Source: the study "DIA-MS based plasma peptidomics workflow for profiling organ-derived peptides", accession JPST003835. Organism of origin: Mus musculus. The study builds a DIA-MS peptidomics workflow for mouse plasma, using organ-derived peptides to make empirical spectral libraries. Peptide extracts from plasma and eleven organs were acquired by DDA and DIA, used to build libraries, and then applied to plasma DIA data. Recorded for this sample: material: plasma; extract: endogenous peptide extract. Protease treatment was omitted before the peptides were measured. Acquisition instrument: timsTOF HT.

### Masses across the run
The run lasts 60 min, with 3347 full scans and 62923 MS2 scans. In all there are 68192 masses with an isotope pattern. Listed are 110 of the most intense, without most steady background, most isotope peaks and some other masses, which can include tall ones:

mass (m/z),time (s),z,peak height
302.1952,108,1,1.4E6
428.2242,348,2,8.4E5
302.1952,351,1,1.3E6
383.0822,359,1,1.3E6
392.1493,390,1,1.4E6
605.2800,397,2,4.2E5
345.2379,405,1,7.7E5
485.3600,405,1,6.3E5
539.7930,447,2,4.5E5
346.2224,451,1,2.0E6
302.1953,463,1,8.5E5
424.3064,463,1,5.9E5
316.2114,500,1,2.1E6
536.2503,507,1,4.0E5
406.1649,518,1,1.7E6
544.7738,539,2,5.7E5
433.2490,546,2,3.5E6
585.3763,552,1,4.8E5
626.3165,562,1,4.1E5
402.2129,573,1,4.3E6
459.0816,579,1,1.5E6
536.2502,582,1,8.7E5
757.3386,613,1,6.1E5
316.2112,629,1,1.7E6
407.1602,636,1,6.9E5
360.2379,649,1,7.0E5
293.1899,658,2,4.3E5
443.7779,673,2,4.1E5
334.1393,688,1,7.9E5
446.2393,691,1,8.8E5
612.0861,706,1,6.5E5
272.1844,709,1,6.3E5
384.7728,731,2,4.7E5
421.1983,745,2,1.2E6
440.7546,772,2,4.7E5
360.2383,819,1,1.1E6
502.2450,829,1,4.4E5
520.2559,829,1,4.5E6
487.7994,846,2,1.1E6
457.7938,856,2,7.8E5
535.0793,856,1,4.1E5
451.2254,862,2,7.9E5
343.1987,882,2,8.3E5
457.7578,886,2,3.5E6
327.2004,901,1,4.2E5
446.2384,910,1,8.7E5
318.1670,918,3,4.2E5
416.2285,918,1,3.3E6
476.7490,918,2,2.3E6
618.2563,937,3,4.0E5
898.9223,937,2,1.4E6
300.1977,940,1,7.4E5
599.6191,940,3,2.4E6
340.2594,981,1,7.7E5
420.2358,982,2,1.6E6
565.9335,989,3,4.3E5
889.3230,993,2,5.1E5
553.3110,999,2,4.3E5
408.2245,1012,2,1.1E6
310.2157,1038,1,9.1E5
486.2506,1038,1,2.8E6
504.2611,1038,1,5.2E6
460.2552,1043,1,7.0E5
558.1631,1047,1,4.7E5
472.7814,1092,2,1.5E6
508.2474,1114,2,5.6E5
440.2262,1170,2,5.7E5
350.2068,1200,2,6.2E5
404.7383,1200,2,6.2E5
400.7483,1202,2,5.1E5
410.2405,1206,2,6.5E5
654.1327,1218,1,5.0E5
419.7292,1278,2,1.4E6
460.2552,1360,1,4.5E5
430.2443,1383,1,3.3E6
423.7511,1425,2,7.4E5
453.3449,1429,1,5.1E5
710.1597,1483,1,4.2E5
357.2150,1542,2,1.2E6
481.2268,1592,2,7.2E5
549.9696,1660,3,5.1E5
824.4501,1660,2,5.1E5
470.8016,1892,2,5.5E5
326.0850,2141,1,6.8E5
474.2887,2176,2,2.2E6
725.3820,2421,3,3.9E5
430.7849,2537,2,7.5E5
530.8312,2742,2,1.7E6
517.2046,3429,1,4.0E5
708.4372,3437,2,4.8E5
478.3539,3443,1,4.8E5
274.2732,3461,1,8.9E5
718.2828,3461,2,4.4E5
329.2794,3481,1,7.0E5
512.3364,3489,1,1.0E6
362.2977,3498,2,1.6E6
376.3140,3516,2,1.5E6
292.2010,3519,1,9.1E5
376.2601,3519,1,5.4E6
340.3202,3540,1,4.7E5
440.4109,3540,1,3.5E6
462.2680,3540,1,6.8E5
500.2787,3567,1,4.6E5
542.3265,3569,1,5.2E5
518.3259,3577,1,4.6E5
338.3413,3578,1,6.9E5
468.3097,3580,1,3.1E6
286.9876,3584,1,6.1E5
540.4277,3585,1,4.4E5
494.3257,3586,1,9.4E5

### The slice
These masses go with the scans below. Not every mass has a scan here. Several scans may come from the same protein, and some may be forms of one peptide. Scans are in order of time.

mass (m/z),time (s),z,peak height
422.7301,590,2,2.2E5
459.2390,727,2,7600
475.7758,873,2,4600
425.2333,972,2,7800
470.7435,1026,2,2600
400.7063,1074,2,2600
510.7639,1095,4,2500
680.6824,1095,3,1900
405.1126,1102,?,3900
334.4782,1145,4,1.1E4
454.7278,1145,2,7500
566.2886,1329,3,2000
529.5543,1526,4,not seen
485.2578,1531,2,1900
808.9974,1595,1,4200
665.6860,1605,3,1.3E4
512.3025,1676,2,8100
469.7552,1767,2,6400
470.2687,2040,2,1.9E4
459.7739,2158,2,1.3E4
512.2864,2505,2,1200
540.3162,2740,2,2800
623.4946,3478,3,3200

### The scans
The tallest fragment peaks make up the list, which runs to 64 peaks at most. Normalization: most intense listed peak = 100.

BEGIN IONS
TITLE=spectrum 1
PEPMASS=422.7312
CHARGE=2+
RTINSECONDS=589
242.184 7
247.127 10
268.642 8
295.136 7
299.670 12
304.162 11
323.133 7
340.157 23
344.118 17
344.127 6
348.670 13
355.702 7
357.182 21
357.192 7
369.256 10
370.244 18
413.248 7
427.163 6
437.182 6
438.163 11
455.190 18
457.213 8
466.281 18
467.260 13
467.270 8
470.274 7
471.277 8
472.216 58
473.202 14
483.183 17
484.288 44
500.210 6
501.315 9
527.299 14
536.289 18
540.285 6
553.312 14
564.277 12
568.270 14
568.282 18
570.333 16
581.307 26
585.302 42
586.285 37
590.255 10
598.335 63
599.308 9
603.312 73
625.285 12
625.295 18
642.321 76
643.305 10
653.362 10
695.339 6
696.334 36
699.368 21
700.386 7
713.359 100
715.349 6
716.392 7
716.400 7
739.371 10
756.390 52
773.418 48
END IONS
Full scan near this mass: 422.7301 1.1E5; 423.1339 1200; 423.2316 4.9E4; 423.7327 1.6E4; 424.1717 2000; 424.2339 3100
What each peak is: y2 247.127, b6++ 299.670, NND internal 344.118, b7-NH3++ 348.670, b7++ 357.182, b4 370.244, GLKN internal 413.248, y4-H2O 457.213, b5-H2O 466.281, b5-NH3 467.260, LKNN internal 470.274, KNND internal 472.216, b5 484.288, a6 570.333, b6-NH3 581.307, y5-H2O 585.302, y5-NH3 586.285, b6 598.335, y5 603.312, b7-H2O 695.339, b7-NH3 696.334, y6-NH3 699.368, b7 713.359, y6 716.392, y7-NH3 756.390, y7 773.418
Sequence: AGLKNNDL (99%)
Protein: Na(+)/H(+) exchange regulatory cofactor NHE-RF3 (Pdzk1, Q9JIL4)

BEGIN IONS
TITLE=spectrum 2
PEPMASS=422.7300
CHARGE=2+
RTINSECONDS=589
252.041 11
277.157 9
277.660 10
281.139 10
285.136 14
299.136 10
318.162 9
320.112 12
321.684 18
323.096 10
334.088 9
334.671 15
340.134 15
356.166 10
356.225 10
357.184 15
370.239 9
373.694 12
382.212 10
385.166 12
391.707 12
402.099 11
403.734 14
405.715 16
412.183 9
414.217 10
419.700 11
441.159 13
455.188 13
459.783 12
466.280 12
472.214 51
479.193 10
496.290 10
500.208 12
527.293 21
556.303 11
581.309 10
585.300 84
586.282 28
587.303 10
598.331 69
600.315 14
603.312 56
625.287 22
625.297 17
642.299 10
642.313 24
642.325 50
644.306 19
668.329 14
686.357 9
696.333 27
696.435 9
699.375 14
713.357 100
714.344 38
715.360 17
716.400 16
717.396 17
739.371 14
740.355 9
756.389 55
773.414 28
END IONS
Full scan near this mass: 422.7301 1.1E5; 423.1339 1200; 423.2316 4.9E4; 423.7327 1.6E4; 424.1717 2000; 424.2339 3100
Same precursor as scan 1 and at about the same time. The peaks in common include that scan's b4, b6, b7, b7++, y5, y6 and y7.
What each peak is: b7++ 357.184, b4 370.239, prec-NH3++ 414.217, b5-H2O 466.280, KNND internal 472.214, b6-NH3 581.309, y5-H2O 585.300, y5-NH3 586.282, b6 598.331, y5 603.312, b7-NH3 696.333, y6-NH3 699.375, b7 713.357, y6 716.400, y7-NH3 756.389, y7 773.414
Sequence: AGLKNNDL (65%); else QIREDAL (30%)
The fragments do not clearly separate these candidates.
Protein: Na(+)/H(+) exchange regulatory cofactor NHE-RF3 (Pdzk1, Q9JIL4), if the peptide is right

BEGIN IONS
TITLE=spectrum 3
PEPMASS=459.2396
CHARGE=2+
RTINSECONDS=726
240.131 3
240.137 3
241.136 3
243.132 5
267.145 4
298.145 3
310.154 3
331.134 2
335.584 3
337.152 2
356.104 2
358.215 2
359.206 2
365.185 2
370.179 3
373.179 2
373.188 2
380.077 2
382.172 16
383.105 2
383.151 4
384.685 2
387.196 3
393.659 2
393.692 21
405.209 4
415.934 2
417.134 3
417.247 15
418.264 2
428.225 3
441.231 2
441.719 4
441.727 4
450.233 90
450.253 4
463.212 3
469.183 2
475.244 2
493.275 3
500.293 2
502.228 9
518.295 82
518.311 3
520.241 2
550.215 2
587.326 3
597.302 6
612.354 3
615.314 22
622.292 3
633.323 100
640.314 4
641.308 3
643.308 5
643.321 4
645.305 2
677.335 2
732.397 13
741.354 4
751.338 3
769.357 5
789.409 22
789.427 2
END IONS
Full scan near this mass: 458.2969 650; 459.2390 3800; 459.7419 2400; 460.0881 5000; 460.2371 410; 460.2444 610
What each peak is: y2-H2O 243.132, b3-H2O 267.145, b4-H2O 382.172, b7-H2O++ 384.685, b7++ 393.692, y3 417.247, prec-H2O++ 450.233, DTRE internal 502.228, y4 518.295, y5-H2O 615.314, y5 633.323, y6 732.397, b7-NH3 769.357, y7 789.409
Sequence: QGVDTREL (98%)
Protein: Multifunctional protein CAD (Cad, B2RQC6)

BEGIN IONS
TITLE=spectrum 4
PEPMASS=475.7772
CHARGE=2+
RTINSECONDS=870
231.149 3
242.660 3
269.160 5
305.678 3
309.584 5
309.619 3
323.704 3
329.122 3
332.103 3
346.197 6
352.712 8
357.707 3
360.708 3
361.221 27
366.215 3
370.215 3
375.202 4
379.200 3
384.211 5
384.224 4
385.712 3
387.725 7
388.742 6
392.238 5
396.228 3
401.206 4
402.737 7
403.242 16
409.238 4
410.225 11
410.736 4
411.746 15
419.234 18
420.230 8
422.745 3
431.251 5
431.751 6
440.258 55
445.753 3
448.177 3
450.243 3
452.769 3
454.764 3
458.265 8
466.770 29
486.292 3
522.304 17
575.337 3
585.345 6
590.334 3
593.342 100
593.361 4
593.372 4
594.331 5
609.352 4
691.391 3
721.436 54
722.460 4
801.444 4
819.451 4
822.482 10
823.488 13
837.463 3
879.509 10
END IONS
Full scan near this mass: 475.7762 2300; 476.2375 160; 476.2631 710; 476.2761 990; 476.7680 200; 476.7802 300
What each peak is: y6-NH3++ 352.712, b7-H2O++ 357.707, y6++ 361.221, y7-H2O++ 402.737, b8++ 410.225, y7++ 411.746, y8-H2O++ 431.251, y8++ 440.258, prec-H2O++ 466.770, y4 522.304, y5-H2O 575.337, b6 585.345, y5 593.342, y6 721.436, b8-H2O 801.444, b8 819.451, y7 822.482, y8 879.509
Sequence: AGTKARFSL (98%)
Protein: Protein-glutamine gamma-glutamyltransferase 2 (Tgm2, P21981)

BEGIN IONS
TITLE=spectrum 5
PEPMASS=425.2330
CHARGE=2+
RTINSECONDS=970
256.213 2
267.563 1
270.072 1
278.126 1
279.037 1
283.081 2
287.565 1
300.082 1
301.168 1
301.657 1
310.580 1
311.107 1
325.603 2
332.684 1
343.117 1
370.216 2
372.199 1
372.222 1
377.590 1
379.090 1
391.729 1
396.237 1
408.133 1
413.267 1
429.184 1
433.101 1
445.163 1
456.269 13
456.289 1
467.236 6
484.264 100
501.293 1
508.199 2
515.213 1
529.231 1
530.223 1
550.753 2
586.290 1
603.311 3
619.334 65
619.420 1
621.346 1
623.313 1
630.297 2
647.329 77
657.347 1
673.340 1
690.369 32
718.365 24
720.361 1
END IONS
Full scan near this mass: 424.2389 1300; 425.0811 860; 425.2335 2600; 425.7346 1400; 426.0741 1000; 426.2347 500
What each peak is: b4 370.216, a5 456.269, b5-NH3 467.236, b5 484.264, a6 619.334, b6-NH3 630.297, b6 647.329, a7 690.369, b7 718.365
Sequence: RGVGNYAL (95%)
Protein: Superkiller complex protein 3 (Skic3, F8VPK0)

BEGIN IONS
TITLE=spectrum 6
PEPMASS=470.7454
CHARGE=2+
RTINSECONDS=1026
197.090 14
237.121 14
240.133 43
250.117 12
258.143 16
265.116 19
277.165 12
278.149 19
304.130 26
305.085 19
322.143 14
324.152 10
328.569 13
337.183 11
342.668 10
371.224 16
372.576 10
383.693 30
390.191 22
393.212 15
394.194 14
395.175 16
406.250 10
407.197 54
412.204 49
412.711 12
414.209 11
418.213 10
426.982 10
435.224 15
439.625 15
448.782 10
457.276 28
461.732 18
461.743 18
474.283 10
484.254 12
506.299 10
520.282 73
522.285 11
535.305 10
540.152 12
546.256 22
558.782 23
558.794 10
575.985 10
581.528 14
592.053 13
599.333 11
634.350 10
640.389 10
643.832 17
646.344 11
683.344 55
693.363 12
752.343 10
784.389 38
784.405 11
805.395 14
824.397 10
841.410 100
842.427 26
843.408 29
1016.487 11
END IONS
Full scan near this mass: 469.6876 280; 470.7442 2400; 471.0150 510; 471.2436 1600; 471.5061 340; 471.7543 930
What each peak is: TY-CO internal 237.121, b3-H2O 240.133, b3 258.143, TY internal 265.116, y2 278.149, y6-H2O++ 383.693, y3 407.197, y7-H2O++ 412.204, GTYI internal 435.224, prec-H2O++ 461.743, y4 520.282, y5 683.344, y6 784.389, y7-NH3 824.397, y7 841.410
Sequence: VGTYIEKM (99%)
Protein: NADH-ubiquinone oxidoreductase 75 kDa subunit, mitochondrial (Ndufs1, Q91VD9)

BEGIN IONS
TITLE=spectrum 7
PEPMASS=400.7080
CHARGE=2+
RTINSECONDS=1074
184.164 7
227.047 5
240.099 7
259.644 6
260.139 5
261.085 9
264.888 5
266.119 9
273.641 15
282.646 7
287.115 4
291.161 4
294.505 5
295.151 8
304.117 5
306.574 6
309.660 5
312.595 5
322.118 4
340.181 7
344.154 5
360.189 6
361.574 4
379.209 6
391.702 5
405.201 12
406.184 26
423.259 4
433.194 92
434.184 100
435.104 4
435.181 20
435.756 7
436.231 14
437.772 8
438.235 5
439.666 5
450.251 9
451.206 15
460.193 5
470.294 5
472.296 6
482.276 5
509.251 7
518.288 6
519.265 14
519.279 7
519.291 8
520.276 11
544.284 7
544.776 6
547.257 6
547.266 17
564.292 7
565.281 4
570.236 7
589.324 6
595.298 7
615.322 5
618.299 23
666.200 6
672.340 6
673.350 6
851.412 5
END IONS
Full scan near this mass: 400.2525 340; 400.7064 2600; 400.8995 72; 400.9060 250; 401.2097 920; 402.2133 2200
What each peak is: b3-NH3 240.099, b6-H2O++ 273.641, b6++ 282.646, AGHL internal 379.209, prec-H2O++ 391.702, b5-H2O 433.194, b5 451.206, y5 544.284, b6-NH3 547.266, b6 564.292, y6 615.322, b7-NH3 618.299, y7 672.340
Sequence: QGAGHLAF (99%)
Protein: WD repeat-containing protein 46 (Wdr46, Q9Z0H1)

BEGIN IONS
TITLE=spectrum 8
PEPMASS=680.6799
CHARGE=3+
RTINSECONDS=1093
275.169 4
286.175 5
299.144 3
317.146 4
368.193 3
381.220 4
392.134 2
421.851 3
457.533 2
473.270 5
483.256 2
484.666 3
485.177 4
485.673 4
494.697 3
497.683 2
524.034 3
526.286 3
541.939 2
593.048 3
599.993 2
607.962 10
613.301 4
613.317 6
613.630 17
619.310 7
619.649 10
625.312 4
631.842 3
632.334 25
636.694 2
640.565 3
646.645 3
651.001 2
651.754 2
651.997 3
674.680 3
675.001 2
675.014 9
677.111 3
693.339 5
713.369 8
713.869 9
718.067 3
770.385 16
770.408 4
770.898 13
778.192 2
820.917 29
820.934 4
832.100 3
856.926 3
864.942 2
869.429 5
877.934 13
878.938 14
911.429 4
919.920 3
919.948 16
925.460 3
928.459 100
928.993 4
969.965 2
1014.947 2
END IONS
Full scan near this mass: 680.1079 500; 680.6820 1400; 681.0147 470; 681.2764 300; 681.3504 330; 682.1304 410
What each peak is: y2 275.169, b3 286.175, TNT internal 317.146, y6++ 381.220, b5-H2O 483.256, y16+++ 619.310, y16+++ isotope 619.649, y11++ 631.842, prec-H2O+++ 674.680, prec-NH3+++ 675.001, y12++ 713.369, y12++ isotope 713.869, y13++ 770.385, y14++ 820.917, y15-NH3++ 869.429, y15++ 877.934, y16-NH3++ 919.948, y16++ 928.459
Sequence: AITNTNYGICLDSRRSKQ (90%)
Protein: Colipase (Clps, Q9CQC2)

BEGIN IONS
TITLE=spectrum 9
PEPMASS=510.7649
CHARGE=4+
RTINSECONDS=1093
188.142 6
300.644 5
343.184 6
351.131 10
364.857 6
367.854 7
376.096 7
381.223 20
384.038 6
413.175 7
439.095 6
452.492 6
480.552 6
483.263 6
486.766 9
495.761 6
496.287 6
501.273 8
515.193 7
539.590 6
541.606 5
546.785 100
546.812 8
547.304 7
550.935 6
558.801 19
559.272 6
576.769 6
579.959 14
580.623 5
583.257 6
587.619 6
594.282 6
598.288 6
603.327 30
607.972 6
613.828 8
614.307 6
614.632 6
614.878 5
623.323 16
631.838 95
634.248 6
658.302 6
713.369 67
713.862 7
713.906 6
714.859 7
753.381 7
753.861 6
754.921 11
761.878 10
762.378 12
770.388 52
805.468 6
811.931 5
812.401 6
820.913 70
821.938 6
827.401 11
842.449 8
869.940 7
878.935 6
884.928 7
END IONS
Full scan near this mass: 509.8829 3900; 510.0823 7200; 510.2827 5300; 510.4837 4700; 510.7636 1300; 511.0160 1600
Same neutral mass as scan 8, at another charge and at about the same time. Shared peaks include scan 8's y6++, y11++, y12++, y13++ and y14++.
What each peak is: y9+++ 364.857, y6++ 381.223, b5-H2O 483.263, y8-NH3++ 486.766, b5 501.273, y9++ 546.785, b6-NH3 598.288, y10++ 603.327, y11-NH3++ 623.323, y11++ 631.838, y12++ 713.369, b14++ 761.878, b14++ isotope 762.378, y13++ 770.388, y14-NH3++ 812.401, y14++ 820.913
Sequence: AITNTNYGICLDSRRSKQ (90%)
Protein: Colipase (Clps, Q9CQC2)

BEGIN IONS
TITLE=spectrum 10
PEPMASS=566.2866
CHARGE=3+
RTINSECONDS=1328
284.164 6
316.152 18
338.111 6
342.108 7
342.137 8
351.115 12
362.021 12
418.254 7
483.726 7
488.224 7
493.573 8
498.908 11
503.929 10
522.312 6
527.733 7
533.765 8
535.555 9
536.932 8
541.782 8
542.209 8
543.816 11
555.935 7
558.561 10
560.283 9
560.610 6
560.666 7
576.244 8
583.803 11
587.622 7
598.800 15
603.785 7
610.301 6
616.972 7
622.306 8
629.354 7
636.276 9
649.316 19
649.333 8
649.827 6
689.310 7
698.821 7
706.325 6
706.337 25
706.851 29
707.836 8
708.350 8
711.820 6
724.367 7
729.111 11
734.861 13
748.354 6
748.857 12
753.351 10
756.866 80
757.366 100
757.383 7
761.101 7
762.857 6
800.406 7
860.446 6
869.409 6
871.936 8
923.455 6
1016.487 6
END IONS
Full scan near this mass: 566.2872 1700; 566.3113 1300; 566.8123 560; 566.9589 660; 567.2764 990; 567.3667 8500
Compared with scan 8, the neutral mass is about 343.18 Da lighter. Moved by the same mass, divided by the ion's charge: that scan's y12++ to 541.782 (y9++ here), y13++ to 598.800 (y10++ here), y14++ to 649.316 (y11++ here), y15++ to 706.337 (y12++ here), y16++ to 756.866 (y13++ here).
What each peak is: LDS internal 316.152, y3 418.254, y9++ 541.782, prec-H2O+++ 560.283, prec-NH3+++ 560.610, y10++ 598.800, y11++ 649.316, y12++ 706.337, y13-NH3++ 748.354, b14-NH3++ 753.351, y13++ 756.866, y13++ isotope 757.366
Sequence: AITNTNYGICLDSRR (90%)
Protein: Colipase (Clps, Q9CQC2)

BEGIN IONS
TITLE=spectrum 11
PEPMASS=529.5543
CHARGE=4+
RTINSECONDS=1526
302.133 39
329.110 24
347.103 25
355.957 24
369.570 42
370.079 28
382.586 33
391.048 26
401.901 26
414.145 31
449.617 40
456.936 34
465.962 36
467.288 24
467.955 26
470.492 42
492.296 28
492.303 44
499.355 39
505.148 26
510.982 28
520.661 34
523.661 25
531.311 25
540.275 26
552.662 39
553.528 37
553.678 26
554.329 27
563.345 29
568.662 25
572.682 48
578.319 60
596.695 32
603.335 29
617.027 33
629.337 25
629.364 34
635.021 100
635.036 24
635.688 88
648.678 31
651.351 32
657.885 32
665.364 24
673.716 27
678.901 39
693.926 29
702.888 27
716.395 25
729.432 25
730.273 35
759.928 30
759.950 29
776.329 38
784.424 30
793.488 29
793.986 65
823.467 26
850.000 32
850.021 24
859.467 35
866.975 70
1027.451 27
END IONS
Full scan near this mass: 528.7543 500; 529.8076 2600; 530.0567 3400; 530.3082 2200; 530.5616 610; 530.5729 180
What each peak is: no assignments
Sequence: no confident match

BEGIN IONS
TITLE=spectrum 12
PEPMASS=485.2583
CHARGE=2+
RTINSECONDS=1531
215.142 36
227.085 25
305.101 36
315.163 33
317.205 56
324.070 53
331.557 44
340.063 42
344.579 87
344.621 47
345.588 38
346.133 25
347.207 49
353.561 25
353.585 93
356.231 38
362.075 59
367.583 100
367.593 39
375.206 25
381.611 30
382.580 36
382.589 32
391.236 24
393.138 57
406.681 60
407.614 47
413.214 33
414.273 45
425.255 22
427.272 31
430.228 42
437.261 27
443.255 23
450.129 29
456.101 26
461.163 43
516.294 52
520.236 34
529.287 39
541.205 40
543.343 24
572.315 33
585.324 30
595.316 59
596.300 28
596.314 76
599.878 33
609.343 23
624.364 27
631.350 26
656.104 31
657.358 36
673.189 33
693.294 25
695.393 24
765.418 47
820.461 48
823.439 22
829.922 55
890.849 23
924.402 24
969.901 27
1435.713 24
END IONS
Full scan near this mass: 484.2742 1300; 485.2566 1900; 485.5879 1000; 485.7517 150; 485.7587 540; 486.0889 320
What each peak is: no assignments
Sequence: no reliable match

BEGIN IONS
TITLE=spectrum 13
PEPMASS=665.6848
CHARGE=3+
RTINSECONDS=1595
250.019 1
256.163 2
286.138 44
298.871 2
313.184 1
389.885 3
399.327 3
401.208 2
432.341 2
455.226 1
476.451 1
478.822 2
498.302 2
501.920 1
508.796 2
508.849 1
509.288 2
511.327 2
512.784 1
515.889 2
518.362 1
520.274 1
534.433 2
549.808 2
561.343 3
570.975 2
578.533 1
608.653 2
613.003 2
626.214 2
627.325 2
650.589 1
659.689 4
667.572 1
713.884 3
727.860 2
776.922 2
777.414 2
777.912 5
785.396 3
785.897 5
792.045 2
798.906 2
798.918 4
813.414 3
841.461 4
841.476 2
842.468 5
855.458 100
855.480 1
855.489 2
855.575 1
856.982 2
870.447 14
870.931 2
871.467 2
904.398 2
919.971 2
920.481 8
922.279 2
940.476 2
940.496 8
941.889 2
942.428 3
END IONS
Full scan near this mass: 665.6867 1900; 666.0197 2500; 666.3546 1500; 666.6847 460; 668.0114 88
What each peak is: no assignments
Sequence: unidentified

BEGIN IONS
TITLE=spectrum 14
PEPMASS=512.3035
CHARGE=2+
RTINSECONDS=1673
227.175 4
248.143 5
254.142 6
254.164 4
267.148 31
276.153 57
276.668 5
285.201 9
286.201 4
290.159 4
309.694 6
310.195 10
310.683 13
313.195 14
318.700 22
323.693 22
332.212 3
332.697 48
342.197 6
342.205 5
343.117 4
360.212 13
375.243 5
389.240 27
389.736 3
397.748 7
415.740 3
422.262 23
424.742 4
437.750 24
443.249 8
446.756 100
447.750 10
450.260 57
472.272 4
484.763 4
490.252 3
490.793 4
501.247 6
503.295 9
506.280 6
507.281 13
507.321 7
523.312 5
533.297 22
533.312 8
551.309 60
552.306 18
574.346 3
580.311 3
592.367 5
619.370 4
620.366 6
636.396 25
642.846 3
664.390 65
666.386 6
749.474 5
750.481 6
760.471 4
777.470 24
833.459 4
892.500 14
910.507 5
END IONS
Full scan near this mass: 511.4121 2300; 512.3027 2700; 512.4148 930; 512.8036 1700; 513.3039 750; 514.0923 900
What each peak is: LL internal 227.175, b5-H2O++ 267.148, b5++ 276.153, a3 285.201, b3 313.195, b6-H2O++ 323.693, b6++ 332.697, y3-H2O 342.205, y3 360.212, b7++ 389.240, a4 422.262, b8-H2O++ 437.750, TLLD internal 443.249, b8++ 446.756, b4 450.260, prec-H2O++ 503.295, a5 523.312, b5-H2O 533.297, b5 551.309, y5 574.346, a6 636.396, b6 664.390, a7 749.474, b7 777.470, b8 892.500
Sequence: RGVHTLLDL (99%)
Protein: Exosome complex component RRP41 (Exosc4, Q921I9)

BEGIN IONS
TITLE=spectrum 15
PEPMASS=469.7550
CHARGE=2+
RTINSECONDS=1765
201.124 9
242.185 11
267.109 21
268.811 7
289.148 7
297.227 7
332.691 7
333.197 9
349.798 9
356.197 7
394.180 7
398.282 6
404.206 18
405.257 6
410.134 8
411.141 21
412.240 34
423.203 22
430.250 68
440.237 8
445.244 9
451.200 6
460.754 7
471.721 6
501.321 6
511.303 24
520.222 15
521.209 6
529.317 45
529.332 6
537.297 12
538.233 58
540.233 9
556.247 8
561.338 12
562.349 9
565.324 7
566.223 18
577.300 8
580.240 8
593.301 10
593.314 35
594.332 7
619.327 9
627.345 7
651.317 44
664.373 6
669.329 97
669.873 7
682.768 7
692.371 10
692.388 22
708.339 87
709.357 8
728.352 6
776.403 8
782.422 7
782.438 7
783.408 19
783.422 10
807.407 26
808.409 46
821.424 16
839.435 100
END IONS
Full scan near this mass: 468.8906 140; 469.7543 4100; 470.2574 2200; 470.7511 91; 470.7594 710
What each peak is: a3 242.185, b4 398.282, b7++ 404.206, KMY internal 423.203, GIKM internal 430.250, prec-H2O++ 460.754, a5 501.321, b5-H2O 511.303, b5 529.317, KMYD internal 538.233, y5-H2O 651.317, y5 669.329, b6 692.388, y6 782.422, b7 807.407, y7-H2O 821.424, y7 839.435
Sequence: VGIKMYDL (99%)
Protein: Glycerol-3-phosphate dehydrogenase, mitochondrial (Gpd2, Q64521)

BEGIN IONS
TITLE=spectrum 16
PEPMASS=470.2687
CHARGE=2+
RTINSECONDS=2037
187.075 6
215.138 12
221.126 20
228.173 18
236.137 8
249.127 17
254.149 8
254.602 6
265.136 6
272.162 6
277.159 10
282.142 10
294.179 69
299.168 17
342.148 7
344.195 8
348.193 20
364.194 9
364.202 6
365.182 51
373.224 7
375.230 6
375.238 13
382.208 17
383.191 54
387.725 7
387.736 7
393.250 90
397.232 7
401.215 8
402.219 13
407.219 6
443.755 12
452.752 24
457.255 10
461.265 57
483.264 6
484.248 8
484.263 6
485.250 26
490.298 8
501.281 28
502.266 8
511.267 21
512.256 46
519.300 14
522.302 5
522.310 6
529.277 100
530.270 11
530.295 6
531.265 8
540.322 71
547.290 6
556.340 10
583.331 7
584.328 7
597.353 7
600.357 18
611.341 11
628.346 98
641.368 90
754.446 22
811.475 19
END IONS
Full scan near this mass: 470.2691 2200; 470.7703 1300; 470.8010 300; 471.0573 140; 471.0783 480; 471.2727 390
What each peak is: IT internal 215.138, VK internal 228.173, GIT-H2O internal 254.149, GIT internal 272.162, y2-NH3 277.159, b3-NH3 282.142, y2 294.179, b3 299.168, TFV internal 348.193, y3-H2O 375.238, b4-H2O 382.208, b4-NH3 383.191, b7++ 387.725, y3 393.250, y7-H2O++ 397.232, prec-H2O++ 461.265, y4-H2O 522.310, b5-H2O 529.277, b5-NH3 530.270, y4 540.322, b5 547.290, b6-H2O 628.346, y5 641.368, y6 754.446, y7 811.475
Sequence: QGITFVKF (99%)
Protein: Thioredoxin domain-containing protein 5 (Txndc5, Q91W90)

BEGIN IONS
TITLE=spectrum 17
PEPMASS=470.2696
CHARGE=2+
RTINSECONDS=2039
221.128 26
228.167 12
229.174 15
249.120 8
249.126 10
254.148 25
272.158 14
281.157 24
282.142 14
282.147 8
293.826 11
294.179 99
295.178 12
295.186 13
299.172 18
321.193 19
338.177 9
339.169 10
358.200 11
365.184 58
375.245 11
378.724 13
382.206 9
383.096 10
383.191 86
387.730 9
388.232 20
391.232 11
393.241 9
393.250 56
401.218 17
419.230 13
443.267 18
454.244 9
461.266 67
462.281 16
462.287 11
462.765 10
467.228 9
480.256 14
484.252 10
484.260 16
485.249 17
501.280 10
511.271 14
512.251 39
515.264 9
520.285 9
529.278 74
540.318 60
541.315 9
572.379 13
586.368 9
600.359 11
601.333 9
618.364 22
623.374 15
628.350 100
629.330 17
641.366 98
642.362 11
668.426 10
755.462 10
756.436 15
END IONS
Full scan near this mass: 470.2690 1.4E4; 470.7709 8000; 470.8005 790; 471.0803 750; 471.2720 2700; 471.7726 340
The same precursor as scan 16 and at about the same time. Shared peaks include that scan's b3, b7++, y2, y3, y4 and y5.
What each peak is: GIT-H2O internal 254.148, GIT internal 272.158, b3-H2O 281.157, b3-NH3 282.147, y2 294.179, b3 299.172, b7-H2O++ 378.724, b4-H2O 382.206, b4-NH3 383.191, b7++ 387.730, y3 393.250, GITF internal 419.230, prec-H2O++ 461.266, b5-H2O 529.278, y4 540.318, b6-H2O 628.350, b6-NH3 629.330, y5 641.366, b7-H2O 756.436
Sequence: QGITFVKF (99%)
Protein: Thioredoxin domain-containing protein 5 (Txndc5, Q91W90)

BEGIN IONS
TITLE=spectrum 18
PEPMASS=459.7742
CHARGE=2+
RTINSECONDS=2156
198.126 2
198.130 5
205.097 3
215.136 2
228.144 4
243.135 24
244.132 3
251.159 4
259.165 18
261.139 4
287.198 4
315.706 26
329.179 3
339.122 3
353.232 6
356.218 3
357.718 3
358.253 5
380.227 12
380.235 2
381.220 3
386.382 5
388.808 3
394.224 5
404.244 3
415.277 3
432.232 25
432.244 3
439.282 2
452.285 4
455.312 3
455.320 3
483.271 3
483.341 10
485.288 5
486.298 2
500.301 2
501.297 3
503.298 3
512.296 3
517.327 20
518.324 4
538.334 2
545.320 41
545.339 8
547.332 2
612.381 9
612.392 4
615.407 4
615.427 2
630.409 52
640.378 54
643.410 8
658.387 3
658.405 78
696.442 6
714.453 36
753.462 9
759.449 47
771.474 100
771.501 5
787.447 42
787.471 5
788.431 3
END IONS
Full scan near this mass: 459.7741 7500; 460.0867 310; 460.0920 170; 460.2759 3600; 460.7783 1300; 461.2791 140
What each peak is: b2 205.097, AR internal 228.144, y2-H2O 243.135, y3-H2O 356.218, b7++ 394.224, a4 404.244, b4 432.232, a5 517.327, b5 545.320, a6 630.409, y5 643.410, b6 658.405, y6-H2O 696.442, y6 714.453, y7-H2O 753.462, a7 759.449, y7 771.474, b7 787.447
Sequence: FGARLLEL (99%)
Protein: Large proline-rich protein BAG6 (Bag6, Q9Z1R2)

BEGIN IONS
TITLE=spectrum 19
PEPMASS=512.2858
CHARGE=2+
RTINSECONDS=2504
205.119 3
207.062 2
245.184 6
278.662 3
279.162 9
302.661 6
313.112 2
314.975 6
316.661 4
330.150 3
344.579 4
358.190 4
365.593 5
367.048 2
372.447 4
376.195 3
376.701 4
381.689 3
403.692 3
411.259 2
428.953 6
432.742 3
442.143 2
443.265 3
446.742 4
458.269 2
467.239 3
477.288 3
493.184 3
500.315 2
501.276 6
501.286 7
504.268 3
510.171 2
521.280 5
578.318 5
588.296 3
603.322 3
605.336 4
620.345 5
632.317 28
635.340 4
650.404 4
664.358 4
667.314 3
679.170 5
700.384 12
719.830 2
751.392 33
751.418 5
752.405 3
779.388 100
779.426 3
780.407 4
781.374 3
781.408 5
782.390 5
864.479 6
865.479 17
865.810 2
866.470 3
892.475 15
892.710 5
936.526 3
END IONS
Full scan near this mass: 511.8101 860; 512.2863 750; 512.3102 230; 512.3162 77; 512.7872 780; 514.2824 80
What each peak is: y2 245.184, b6++ 316.661, b7-NH3++ 381.689, b8++ 446.742, b5 501.276, b6 632.317, a7 751.392, b7 779.388, a8 864.479, b8 892.475, y8 936.526
Sequence: SGSRIMFLL (85%)
Protein: Na(+)/H(+) exchange regulatory cofactor NHE-RF3 (Pdzk1, Q9JIL4)

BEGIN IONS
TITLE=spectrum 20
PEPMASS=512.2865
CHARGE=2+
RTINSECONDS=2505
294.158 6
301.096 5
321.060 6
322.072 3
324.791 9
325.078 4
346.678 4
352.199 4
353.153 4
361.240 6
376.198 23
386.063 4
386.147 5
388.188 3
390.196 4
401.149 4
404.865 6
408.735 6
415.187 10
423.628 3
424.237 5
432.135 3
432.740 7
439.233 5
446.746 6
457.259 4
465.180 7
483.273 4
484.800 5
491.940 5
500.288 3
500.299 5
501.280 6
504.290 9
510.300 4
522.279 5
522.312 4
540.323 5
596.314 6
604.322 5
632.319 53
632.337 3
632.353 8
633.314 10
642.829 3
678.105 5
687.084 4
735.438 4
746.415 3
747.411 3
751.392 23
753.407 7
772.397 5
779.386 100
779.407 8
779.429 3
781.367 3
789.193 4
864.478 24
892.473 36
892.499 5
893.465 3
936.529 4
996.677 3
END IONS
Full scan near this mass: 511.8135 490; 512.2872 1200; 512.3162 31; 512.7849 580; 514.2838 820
The same precursor as scan 19 and at about the same time. Recurring here: that scan's b5, b6, b7, b8, b8++ and y8.
What each peak is: b4 388.188, b7++ 390.196, b8++ 446.746, b5-H2O 483.273, b5 501.280, a6 604.322, b6 632.319, a7 751.392, b7 779.386, a8 864.478, b8 892.473, y8 936.529
Sequence: SGSRIMFLL (95%)
Protein: Na(+)/H(+) exchange regulatory cofactor NHE-RF3 (Pdzk1, Q9JIL4)

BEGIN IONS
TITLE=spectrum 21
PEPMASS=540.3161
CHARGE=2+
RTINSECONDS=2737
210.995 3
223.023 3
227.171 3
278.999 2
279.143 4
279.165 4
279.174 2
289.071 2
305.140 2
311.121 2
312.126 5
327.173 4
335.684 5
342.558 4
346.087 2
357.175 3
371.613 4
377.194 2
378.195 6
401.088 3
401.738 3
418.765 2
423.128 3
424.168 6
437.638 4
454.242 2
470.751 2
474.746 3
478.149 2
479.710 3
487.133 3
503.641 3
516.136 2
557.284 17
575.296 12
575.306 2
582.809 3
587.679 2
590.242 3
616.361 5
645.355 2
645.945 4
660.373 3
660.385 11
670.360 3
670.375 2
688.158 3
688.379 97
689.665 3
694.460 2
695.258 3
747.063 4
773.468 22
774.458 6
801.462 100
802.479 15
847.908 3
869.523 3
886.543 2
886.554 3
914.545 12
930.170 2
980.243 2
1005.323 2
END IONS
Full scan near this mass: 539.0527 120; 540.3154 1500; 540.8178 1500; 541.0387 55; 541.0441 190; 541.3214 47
What each peak is: b5-H2O++ 279.143, y2 279.174, b6-H2O++ 335.684, b3 377.194, b5-H2O 557.284, b5 575.296, a6 660.385, b6 688.379, a7 773.468, b7 801.462, a8 886.554, b8 914.545
Sequence: RGYPTLLLF (90%)
Protein: Thioredoxin domain-containing protein 5 (Txndc5, Q91W90)

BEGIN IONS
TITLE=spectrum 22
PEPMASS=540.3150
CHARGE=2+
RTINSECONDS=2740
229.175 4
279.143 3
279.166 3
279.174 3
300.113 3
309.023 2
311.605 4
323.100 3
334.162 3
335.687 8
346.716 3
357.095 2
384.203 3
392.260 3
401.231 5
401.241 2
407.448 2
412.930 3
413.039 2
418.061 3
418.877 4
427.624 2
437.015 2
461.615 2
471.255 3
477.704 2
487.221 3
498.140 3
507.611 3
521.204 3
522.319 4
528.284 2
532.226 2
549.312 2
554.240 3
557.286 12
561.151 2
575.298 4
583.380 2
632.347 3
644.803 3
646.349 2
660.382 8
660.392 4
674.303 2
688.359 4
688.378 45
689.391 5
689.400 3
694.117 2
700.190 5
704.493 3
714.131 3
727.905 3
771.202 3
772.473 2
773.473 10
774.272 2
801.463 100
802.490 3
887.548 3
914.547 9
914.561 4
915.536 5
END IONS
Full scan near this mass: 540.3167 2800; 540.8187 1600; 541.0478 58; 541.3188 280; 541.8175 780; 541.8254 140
Same precursor as scan 21 and at about the same time. Recurring here: that scan's b5, b6, b7, b8 and y2.
What each peak is: b5-H2O++ 279.143, y2 279.174, b6-H2O++ 335.687, y3 392.260, b7++ 401.231, b5-H2O 557.286, b5 575.298, a6 660.382, b6 688.378, a7 773.473, b7 801.463, b8 914.547
Sequence: RGYPTLLLF (85%)
Protein: Thioredoxin domain-containing protein 5 (Txndc5, Q91W90)

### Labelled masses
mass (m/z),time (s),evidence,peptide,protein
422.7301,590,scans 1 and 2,AGLKNNDL,Pdzk1
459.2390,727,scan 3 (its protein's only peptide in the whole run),QGVDTREL,Cad (rests on one peptide)
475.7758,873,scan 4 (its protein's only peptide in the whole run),AGTKARFSL,Tgm2 (rests on one peptide)
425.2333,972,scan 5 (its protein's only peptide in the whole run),RGVGNYAL,Skic3 (rests on one peptide)
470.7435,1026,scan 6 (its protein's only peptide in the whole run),VGTYIEKM,Ndufs1 (rests on one peptide)
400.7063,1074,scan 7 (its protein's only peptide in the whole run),QGAGHLAF,Wdr46 (rests on one peptide)
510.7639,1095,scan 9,AITNTNYGICLDSRRSKQ,Clps
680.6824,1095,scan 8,AITNTNYGICLDSRRSKQ,Clps
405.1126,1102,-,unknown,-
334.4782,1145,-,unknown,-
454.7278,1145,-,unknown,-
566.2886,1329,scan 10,AITNTNYGICLDSRR,Clps
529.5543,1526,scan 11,unknown,-
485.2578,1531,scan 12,unknown,-
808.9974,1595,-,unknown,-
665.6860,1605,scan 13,unknown,-
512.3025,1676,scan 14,RGVHTLLDL,Exosc4
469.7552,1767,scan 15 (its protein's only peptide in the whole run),VGIKMYDL,Gpd2 (rests on one peptide)
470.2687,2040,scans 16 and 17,QGITFVKF,Txndc5
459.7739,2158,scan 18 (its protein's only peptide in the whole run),FGARLLEL,Bag6 (rests on one peptide)
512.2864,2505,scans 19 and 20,SGSRIMFLL,Pdzk1
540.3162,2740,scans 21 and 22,RGYPTLLLF,Txndc5
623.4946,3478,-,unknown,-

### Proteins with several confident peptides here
- Scans 1, 19 and 20: 2 peptides of Na(+)/H(+) exchange regulatory cofactor NHE-RF3 (Pdzk1, Q9JIL4). These scans cover residues 203-211 and 280-287 of its 519 residues. Scan 2 may belong here too.
- Scans 8, 9 and 10: 2 peptides of Colipase (Clps, Q9CQC2). These scans cover residues 96-113 of its 113 residues.
- Scans 16, 17, 21 and 22: 2 peptides of Thioredoxin domain-containing protein 5 (Txndc5, Q91W90). These scans cover residues 323-330 and 379-387 of its 417 residues.